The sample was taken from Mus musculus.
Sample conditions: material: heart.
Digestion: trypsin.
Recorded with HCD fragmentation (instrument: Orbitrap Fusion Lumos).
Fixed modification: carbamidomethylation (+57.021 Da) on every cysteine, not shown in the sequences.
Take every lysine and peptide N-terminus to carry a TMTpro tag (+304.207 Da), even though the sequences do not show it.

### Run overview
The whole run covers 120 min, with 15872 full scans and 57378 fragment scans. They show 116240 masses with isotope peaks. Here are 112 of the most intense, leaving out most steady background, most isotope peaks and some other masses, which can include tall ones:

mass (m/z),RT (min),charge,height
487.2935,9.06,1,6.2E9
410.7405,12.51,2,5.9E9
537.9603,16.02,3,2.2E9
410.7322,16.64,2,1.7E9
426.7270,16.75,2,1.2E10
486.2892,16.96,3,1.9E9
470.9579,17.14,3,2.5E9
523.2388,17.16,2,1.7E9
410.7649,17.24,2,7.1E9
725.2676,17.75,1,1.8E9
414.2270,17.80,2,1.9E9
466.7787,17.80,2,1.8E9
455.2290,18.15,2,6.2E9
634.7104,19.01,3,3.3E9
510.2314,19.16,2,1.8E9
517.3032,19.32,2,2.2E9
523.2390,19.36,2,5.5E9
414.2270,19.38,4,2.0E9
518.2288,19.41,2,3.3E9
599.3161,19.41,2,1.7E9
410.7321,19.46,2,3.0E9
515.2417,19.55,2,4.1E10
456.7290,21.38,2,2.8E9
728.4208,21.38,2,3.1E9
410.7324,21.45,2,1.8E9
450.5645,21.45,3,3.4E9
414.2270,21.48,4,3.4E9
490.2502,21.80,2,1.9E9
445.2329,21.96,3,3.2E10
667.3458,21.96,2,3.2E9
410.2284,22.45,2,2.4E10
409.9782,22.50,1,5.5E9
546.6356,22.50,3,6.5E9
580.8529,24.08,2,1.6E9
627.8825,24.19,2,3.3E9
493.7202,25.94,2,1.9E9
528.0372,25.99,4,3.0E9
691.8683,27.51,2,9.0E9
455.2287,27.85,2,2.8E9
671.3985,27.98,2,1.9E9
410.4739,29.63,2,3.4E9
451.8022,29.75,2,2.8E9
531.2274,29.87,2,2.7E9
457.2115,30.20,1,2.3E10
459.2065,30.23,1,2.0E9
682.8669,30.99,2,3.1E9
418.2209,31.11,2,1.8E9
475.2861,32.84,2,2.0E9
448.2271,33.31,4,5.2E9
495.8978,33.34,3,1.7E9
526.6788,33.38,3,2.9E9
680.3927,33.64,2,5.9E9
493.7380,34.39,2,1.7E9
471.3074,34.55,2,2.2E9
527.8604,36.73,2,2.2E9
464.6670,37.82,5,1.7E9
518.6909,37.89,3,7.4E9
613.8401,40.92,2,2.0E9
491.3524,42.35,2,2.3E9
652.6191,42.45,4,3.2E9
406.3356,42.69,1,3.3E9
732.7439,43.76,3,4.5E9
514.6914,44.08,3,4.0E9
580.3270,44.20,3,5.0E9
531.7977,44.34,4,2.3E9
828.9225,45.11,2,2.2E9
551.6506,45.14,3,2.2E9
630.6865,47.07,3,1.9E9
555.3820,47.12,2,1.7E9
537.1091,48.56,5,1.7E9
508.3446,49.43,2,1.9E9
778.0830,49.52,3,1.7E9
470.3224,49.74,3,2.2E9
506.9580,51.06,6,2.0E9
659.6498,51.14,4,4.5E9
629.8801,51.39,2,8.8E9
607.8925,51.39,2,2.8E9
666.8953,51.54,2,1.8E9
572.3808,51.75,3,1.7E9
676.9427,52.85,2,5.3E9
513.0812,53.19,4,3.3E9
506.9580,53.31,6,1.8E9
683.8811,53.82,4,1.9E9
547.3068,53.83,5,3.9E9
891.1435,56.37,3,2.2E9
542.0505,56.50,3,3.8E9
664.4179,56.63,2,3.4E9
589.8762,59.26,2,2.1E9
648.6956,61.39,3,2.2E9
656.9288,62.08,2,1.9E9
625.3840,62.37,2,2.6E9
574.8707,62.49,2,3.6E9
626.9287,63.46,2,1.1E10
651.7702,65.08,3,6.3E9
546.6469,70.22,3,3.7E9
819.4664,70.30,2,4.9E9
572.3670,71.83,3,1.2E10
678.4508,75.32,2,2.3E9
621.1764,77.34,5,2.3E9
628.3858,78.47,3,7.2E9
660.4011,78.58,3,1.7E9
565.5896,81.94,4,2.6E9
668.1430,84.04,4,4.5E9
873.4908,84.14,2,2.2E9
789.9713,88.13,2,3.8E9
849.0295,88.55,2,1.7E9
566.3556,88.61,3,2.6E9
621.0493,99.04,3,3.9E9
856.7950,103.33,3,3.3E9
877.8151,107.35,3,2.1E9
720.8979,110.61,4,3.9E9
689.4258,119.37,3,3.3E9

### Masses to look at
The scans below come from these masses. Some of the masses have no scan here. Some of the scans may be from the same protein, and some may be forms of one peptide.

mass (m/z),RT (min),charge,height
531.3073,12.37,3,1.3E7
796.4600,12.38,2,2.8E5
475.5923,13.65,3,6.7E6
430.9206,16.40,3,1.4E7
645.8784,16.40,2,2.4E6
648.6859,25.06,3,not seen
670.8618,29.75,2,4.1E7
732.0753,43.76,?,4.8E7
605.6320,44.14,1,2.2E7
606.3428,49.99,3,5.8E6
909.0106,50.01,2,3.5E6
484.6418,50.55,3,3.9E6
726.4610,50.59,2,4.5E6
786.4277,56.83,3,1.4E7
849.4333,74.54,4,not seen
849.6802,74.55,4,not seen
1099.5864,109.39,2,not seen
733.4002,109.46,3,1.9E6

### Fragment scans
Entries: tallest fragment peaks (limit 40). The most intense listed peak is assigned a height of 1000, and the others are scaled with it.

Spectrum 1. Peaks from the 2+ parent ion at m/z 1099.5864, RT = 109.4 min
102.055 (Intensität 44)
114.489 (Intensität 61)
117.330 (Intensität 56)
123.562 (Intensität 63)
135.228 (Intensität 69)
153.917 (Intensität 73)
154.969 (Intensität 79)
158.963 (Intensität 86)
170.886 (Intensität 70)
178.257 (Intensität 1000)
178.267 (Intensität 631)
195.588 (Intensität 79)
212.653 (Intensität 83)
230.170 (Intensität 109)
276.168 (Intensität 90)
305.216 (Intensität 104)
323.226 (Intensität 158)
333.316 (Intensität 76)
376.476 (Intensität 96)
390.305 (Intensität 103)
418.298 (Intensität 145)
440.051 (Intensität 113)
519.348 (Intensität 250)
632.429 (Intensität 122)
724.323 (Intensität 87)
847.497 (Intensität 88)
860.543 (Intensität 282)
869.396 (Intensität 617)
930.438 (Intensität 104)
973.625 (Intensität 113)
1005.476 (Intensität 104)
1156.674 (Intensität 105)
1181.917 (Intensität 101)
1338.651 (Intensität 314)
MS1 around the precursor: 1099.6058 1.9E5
Fragment matches: tag ion = 305.216, a1 = 390.305, b1 = 418.298, b2 = 519.348, b3 = 632.429, b5 = 860.543, y7 = 869.396, b6 = 973.625, y12 = 1338.651
Best candidate: LTILDLALGDSGQYVCR, probability 0.90

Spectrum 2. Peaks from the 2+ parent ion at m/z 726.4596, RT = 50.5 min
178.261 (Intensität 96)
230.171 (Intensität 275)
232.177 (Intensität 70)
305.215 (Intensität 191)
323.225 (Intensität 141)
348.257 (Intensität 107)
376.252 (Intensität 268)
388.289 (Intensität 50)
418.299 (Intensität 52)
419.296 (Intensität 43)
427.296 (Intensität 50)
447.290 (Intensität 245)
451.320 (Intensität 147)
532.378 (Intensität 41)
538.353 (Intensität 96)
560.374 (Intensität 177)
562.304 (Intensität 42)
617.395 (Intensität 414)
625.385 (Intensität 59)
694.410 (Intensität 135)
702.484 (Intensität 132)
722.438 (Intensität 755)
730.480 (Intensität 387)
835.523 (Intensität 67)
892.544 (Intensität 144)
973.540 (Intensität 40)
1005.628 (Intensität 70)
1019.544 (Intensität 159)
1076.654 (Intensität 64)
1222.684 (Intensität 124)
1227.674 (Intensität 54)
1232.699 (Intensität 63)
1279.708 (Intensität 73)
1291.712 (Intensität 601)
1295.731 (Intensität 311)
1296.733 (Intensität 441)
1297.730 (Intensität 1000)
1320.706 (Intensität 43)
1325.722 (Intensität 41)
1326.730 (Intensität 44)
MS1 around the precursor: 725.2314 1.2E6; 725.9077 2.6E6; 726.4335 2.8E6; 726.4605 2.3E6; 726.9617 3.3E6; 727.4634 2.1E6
Fragment matches: tag ion = 305.215, a1 = 348.257, b1 = 376.252, a2 = 419.296, b2 = 447.290, y1 = 451.320, a3 = 532.378, y2 = 538.353, b3 = 560.374, b4 = 617.395, y3 = 625.385, a5 = 702.484, y4 = 722.438, b5 = 730.480, y5 = 835.523, y6 = 892.544, y7 = 1005.628
Best candidate: AALGLPSSK, probability 0.99

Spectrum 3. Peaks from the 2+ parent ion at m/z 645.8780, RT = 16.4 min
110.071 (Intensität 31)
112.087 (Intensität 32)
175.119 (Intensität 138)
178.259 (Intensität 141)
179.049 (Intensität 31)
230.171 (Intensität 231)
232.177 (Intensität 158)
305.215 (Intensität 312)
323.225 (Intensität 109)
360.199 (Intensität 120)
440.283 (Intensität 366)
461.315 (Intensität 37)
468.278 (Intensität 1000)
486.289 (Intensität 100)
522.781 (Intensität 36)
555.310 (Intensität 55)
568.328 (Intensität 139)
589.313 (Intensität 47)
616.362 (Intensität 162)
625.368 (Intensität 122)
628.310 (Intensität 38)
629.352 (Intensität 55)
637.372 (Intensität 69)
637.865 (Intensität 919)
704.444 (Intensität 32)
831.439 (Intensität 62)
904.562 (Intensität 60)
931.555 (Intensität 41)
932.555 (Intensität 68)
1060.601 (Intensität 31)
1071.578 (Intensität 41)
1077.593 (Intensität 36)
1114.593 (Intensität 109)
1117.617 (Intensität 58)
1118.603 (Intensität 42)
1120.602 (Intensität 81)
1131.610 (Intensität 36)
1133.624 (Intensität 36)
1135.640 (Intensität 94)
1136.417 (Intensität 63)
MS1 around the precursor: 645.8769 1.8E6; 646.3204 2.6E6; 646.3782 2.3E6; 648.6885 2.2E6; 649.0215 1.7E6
Fragment matches: immonium R-NH3 = 112.087, y1 = 175.119, tag ion = 305.215, y3 = 360.199, b1 = 461.315, precursor-NH3^2+ = 637.372, b5 = 931.555
Best candidate: RLEVEQGR, probability 0.90

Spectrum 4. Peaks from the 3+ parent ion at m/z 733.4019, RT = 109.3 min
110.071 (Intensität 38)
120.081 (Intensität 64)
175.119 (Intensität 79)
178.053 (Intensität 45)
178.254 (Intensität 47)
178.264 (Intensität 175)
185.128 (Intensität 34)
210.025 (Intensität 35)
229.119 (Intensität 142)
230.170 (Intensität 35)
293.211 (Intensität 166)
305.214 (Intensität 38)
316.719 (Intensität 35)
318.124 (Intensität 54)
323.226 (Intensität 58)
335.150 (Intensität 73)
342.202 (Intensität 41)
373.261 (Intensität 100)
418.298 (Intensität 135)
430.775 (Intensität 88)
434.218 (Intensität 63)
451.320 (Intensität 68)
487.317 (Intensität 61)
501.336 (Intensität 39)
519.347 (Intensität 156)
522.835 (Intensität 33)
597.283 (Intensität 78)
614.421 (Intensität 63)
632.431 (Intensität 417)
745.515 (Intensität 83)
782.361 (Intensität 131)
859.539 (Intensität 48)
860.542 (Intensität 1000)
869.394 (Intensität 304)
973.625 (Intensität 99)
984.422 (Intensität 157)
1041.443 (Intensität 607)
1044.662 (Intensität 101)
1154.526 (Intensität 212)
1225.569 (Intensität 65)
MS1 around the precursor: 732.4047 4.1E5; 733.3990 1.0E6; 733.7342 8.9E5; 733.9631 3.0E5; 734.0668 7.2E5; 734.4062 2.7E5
The same neutral mass as scan 1, at another charge and at about the same time. The peaks in common include that scan's b1, b2, b3, b5, b6 and y7.
Fragment matches: y1 = 175.119, internal LA = 185.128, internal LD = 229.119, tag ion = 305.214, y2-NH3 = 318.124, y2 = 335.150, internal ILD = 342.202, b1 = 418.298, y3 = 434.218, b2-H2O = 501.336, b2 = 519.347, y4 = 597.283, b3-H2O = 614.421, b3 = 632.431, b4 = 745.515, y6 = 782.361, b5 = 860.542, y7 = 869.394, b6 = 973.625, y8 = 984.422, y9 = 1041.443, b7 = 1044.662, y10 = 1154.526, y11 = 1225.569
Best candidate: LTILDLALGDSGQYVCR, probability 0.99

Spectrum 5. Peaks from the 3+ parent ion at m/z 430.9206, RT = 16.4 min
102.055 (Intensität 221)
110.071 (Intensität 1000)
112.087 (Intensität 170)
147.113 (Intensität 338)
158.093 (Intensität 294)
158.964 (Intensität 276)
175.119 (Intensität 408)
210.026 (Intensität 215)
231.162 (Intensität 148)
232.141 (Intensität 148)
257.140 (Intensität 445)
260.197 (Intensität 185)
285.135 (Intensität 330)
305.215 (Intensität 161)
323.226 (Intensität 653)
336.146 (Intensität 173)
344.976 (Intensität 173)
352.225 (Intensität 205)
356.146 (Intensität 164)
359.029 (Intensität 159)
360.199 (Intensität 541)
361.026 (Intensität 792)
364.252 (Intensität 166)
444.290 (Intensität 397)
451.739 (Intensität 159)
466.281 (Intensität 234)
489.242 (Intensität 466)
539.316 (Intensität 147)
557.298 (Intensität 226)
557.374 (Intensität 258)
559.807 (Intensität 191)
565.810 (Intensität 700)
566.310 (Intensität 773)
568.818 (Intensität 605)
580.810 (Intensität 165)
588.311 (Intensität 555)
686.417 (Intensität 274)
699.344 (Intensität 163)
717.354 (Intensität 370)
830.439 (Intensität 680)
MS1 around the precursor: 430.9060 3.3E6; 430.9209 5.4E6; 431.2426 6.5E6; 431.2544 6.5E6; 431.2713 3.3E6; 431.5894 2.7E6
Fragment matches: immonium E = 102.055, immonium R-NH3 = 112.087, y1-NH3 = 158.093, y1 = 175.119, b1^2+ = 231.162, y2 = 232.141, tag ion = 305.215, b3^2+ = 352.225, y3 = 360.199, b5^2+ = 466.281, y4 = 489.242, b2-NH3 = 557.374, y5 = 588.311, b3-NH3 = 686.417, y6-H2O = 699.344, y6 = 717.354, y7 = 830.439
Best candidate: RLEVEQGR, probability 0.99

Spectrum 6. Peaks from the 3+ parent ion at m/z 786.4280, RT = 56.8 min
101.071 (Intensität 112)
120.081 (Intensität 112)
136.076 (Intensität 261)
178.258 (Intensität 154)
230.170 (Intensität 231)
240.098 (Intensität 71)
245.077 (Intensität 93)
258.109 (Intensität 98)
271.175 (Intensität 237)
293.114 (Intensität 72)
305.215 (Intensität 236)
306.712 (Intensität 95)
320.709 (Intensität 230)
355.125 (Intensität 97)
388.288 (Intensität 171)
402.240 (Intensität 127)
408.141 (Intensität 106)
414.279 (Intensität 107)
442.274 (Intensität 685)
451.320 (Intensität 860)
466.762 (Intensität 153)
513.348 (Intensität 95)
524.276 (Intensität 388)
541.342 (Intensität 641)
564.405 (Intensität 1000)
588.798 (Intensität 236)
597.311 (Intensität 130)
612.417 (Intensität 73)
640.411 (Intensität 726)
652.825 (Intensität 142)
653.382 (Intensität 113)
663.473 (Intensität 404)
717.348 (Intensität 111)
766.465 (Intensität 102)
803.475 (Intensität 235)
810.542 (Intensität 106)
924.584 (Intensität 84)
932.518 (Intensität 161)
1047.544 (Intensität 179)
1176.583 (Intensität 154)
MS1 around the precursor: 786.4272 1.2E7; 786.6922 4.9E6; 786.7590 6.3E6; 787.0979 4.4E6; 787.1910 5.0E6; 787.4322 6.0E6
Fragment matches: immonium Q = 101.071, immonium F = 120.081, immonium Y = 136.076, internal EQ-H2O = 240.098, internal ED = 245.077, internal EQ = 258.109, b2^2+ = 271.175, internal YE = 293.114, tag ion = 305.215, b3^2+ = 320.709, b4^2+ = 402.240, internal YED = 408.141, a1 = 414.279, b1 = 442.274, y1 = 451.320, b5^2+ = 466.762, a2 = 513.348, b6^2+ = 524.276, b2 = 541.342, y2 = 564.405, b7^2+ = 588.798, a3 = 612.417, b3 = 640.411, b8^2+ = 652.825, y3 = 663.473, b9^2+ = 717.348, b4 = 803.475, y4 = 810.542, y5 = 924.584, b5 = 932.518, b6 = 1047.544, b7 = 1176.583
Best candidate: HVVYEDEQENFVLK, probability 0.99

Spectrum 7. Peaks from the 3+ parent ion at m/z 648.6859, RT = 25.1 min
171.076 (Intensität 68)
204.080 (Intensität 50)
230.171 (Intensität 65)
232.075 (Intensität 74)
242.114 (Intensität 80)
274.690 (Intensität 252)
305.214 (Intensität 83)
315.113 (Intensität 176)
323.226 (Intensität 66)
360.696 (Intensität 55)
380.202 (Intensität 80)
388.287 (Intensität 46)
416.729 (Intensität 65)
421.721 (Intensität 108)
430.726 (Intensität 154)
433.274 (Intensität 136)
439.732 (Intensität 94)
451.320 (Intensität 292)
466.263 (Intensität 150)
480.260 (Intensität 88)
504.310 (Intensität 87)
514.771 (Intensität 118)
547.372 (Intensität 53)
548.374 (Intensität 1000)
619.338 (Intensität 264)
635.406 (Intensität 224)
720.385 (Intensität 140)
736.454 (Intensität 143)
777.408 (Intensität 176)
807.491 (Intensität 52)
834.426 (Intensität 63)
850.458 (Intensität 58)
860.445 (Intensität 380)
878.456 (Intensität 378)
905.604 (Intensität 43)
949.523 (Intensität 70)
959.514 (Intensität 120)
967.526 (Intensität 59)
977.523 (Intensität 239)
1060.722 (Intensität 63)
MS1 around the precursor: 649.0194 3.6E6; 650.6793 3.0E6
Fragment matches: internal CA-CO = 204.080, internal CA = 232.075, y2^2+ = 274.690, tag ion = 305.214, b1 = 433.274, y1 = 451.320, b2 = 504.310, y2 = 548.374, b3 = 619.338, y3 = 635.406, b4 = 720.385, y4 = 736.454, b5 = 777.408, y5 = 807.491, a6 = 850.458, b6-H2O = 860.445, b6 = 878.456, a7 = 949.523, b7-H2O = 959.514, y6 = 967.526, b7 = 977.523
Best candidate: QADTGTVCATSPK, probability 0.99

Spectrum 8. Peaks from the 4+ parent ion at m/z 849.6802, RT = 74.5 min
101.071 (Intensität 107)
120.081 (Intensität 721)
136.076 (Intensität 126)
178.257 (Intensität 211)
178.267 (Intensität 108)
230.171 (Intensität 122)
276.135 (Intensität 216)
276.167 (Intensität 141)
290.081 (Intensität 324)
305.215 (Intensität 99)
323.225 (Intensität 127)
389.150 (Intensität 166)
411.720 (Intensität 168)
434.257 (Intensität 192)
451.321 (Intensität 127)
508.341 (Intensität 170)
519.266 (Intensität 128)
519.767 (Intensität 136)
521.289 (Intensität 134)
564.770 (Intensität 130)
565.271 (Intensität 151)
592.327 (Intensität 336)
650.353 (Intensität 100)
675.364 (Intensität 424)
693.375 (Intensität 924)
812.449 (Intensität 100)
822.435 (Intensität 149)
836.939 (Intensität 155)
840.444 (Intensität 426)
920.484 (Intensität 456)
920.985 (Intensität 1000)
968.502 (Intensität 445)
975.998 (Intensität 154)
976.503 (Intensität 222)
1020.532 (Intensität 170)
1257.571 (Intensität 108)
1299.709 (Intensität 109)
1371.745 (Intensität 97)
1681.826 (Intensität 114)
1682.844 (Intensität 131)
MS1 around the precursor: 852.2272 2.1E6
Fragment matches: immonium Q = 101.071, immonium F = 120.081, internal FQ = 276.135, y2 = 276.167, internal CE = 290.081, tag ion = 305.215, internal CEV = 389.150, b1 = 434.257, b2 = 521.289, b3 = 592.327, y7^2+ = 650.353, b4-H2O = 675.364, b4 = 693.375, a5 = 812.449, b5-H2O = 822.435, b5 = 840.444, y13^2+ = 920.484, y13^2+ iso1 = 920.985, b6 = 968.502, y14-NH3^2+ = 975.998, y14-NH3^2+ iso1 = 976.503, b8 = 1257.571, y7 = 1299.709
Best candidate: ESATFQCEVAQPATEAAWFKEETR selected as M+1, probability 0.85

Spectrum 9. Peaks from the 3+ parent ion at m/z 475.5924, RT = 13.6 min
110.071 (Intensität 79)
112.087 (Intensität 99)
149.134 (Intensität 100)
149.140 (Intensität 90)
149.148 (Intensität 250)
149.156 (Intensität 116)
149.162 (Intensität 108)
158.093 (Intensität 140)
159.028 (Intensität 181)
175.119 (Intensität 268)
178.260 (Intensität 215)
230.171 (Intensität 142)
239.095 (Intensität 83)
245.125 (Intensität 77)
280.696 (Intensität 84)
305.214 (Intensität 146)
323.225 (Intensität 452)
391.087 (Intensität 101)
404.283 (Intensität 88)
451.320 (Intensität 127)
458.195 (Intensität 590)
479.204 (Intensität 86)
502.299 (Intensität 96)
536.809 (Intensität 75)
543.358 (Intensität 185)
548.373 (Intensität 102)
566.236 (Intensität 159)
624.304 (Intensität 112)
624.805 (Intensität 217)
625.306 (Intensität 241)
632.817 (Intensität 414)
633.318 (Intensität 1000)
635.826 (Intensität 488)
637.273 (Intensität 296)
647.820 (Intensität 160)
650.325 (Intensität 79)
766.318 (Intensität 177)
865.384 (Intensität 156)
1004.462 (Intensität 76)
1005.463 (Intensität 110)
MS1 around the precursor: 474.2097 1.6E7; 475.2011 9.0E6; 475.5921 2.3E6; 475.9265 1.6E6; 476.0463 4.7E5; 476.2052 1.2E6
Fragment matches: immonium R-NH3 = 112.087, y1-NH3 = 158.093, y1 = 175.119, y2-NH3 = 245.125, b2^2+ = 280.696, tag ion = 305.214, b1 = 404.283, y4 = 479.204, b7^2+ = 502.299, b2-NH3 = 543.358, y5 = 566.236, y6 = 637.273, y7 = 766.318, y8 = 865.384, y9-NH3 = 1004.462
Best candidate: VRVEASGCSR, probability 0.99

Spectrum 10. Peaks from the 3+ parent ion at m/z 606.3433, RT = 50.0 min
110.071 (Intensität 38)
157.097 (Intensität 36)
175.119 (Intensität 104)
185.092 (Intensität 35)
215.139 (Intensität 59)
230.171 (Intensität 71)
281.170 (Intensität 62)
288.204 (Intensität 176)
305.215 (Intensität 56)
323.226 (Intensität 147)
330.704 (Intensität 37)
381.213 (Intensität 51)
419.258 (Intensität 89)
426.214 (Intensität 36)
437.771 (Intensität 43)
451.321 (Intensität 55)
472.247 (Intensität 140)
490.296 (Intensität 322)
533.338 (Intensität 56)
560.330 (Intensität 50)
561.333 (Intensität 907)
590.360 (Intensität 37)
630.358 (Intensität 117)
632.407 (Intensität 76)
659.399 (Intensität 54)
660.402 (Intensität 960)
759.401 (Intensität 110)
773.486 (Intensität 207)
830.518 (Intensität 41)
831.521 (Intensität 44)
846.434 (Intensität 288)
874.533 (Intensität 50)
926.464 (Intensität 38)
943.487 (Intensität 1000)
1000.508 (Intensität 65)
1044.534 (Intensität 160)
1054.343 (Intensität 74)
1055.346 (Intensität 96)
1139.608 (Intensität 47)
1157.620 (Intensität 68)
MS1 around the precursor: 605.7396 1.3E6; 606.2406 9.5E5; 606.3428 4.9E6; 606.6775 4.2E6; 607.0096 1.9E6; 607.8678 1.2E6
Fragment matches: internal PS-CO = 157.097, y1 = 175.119, internal PS = 185.092, internal LT = 215.139, y2 = 288.204, tag ion = 305.215, b1 = 419.258, y8^2+ = 472.247, b2 = 490.296, a3 = 533.338, b3 = 561.333, y5 = 630.358, a4 = 632.407, b4 = 660.402, y6 = 759.401, b5 = 773.486, y7 = 846.434, b6 = 874.533, y8-NH3 = 926.464, y8 = 943.487, y9 = 1044.534, y10-H2O = 1139.608, y10 = 1157.620
Best candidate: NAAVLTPSENVEIR, probability 0.99

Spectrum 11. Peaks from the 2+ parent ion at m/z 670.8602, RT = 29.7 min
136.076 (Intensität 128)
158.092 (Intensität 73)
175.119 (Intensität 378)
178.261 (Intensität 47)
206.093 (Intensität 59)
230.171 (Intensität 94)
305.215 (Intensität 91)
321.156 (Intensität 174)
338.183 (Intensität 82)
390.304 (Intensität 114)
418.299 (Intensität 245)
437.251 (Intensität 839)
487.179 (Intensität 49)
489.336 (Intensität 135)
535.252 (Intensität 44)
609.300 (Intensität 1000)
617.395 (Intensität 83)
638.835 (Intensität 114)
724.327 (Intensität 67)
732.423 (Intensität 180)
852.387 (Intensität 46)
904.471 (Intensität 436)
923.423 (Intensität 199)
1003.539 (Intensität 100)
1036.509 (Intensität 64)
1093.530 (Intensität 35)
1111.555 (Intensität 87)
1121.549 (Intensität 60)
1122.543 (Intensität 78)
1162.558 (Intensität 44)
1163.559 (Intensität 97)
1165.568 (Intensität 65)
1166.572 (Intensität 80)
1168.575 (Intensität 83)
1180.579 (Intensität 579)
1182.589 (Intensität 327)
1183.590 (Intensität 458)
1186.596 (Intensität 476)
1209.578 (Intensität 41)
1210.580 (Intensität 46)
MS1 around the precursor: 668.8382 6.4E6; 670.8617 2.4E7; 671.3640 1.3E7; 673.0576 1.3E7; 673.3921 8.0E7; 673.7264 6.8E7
Fragment matches: immonium Y = 136.076, y1-NH3 = 158.092, y1 = 175.119, tag ion = 305.215, y2-NH3 = 321.156, y2 = 338.183, a1 = 390.304, b1 = 418.299, y3 = 437.251, b2 = 489.336, y4-NH3 = 535.252, y5 = 609.300, b3 = 617.395, y6 = 724.327, b4 = 732.423, y7 = 852.387, b6 = 904.471, y8 = 923.423, b7 = 1003.539
Best candidate: LAQDGDVYR, probability 0.99

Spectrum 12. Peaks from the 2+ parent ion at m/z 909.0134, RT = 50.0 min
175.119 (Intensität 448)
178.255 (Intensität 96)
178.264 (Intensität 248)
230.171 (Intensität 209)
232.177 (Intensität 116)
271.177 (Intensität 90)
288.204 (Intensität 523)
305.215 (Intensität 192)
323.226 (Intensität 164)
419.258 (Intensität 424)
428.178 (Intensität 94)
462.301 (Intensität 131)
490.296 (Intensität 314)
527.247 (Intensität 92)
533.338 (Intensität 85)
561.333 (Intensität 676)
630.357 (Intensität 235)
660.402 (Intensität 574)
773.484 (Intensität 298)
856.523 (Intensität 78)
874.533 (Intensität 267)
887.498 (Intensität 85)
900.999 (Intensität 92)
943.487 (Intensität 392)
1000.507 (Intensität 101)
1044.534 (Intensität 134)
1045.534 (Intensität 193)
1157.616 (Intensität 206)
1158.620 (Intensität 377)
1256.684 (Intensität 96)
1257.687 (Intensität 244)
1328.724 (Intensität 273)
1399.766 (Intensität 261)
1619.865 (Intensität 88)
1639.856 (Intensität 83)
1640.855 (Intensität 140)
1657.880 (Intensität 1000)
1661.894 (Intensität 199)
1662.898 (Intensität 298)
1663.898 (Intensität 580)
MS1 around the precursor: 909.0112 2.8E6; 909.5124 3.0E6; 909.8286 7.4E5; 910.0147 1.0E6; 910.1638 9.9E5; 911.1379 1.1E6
Same neutral mass as scan 10, at another charge and at about the same time. Shared peaks include scan 10's b5, b6, y1, y2, y5, y8, y9 and y10.
Fragment matches: y1 = 175.119, y2-NH3 = 271.177, y2 = 288.204, tag ion = 305.215, b1 = 419.258, internal PSEN = 428.178, a2 = 462.301, b2 = 490.296, internal PSENV = 527.247, a3 = 533.338, b3 = 561.333, y5 = 630.357, b4 = 660.402, b5 = 773.484, b6-H2O = 856.523, b6 = 874.533, y8 = 943.487, y9 = 1044.534, y10 = 1157.616, y11 = 1256.684
Best candidate: NAAVLTPSENVEIR, probability 0.99

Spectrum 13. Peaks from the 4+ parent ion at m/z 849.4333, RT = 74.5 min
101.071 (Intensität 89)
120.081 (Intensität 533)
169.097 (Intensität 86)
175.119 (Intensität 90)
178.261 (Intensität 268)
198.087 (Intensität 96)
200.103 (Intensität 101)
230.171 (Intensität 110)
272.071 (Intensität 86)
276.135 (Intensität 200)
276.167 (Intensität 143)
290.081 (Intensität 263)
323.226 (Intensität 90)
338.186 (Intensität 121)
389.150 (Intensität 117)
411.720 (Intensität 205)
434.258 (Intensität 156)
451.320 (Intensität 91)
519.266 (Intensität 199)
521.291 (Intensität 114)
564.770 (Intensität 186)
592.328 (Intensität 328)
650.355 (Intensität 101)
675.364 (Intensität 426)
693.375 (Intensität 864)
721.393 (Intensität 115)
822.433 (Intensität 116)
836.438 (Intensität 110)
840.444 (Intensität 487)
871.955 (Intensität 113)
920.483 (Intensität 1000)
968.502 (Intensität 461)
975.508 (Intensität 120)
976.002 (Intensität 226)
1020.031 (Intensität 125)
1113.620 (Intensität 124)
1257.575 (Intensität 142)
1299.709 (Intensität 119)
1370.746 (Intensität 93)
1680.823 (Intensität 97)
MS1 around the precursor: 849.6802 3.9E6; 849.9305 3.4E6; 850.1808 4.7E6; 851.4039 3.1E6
Fragment matches: immonium Q = 101.071, immonium F = 120.081, internal PA = 169.097, y1 = 175.119, internal AQ = 200.103, internal CE-H2O = 272.071, internal FQ = 276.135, y2 = 276.167, internal CE = 290.081, internal CEV = 389.150, b1 = 434.258, b2 = 521.291, b3 = 592.328, y7^2+ = 650.355, b4-H2O = 675.364, b4 = 693.375, y9^2+ = 721.393, b5-H2O = 822.433, y11^2+ = 836.438, b5 = 840.444, y12^2+ = 871.955, y13^2+ = 920.483, b6 = 968.502, y14-H2O^2+ = 975.508, y14-NH3^2+ = 976.002, y15^2+ = 1020.031, y6 = 1113.620, b8 = 1257.575, y7 = 1299.709, y8 = 1370.746
Best candidate: ESATFQCEVAQPATEAAWFKEETR, probability 0.99

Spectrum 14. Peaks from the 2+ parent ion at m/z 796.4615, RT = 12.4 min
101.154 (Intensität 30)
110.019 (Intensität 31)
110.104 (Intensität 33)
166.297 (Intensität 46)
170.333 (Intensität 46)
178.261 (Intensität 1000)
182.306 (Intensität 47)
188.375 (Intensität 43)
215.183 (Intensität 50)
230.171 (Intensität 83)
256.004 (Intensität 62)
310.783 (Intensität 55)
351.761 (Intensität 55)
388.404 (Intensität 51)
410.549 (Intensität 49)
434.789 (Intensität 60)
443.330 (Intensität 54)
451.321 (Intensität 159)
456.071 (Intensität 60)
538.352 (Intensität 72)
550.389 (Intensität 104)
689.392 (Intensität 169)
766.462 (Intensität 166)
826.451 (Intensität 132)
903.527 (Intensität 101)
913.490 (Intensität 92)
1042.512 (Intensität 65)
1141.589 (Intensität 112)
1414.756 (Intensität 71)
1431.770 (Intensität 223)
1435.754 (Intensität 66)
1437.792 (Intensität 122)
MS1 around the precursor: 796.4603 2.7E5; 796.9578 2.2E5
Fragment matches: y1 = 451.321, y2 = 550.389, b4 = 689.392, y4 = 766.462, b5 = 826.451, y5 = 903.527, b6 = 913.490, b7 = 1042.512, b8 = 1141.589
Best candidate: GQQAHSEVK, probability 0.98

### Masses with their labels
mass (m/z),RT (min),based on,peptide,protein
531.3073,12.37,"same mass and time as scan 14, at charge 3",GQQAHSEVK,Obscn
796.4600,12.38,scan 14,GQQAHSEVK,Obscn
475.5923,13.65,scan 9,VRVEASGCSR,Obscn
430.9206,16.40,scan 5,RLEVEQGR,a variant or close relative of Obscn
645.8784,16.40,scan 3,RLEVEQGR,a variant or close relative of Obscn
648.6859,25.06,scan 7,QADTGTVCATSPK,Obscn
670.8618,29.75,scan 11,LAQDGDVYR,Obscn
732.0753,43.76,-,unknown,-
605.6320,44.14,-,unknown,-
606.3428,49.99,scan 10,NAAVLTPSENVEIR,Obscn
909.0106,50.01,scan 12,NAAVLTPSENVEIR,Obscn
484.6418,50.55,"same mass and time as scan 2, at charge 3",AALGLPSSK,Obscn
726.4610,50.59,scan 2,AALGLPSSK,Obscn
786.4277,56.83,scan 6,HVVYEDEQENFVLK,Obscn
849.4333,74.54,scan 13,ESATFQCEVAQPATEAAWFKEETR,Obscn
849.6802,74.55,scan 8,ESATFQCEVAQPATEAAWFKEETR selected as M+1,Obscn
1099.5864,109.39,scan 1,LTILDLALGDSGQYVCR,Obscn
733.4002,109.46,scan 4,LTILDLALGDSGQYVCR,Obscn

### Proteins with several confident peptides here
- Scans 1, 2, 3, 4, 5, 6, 7, 8, 9, 10, 11, 12, 13 and 14: 10 peptides of Obscurin (Obscn, A2AAJ9) or of its close relatives.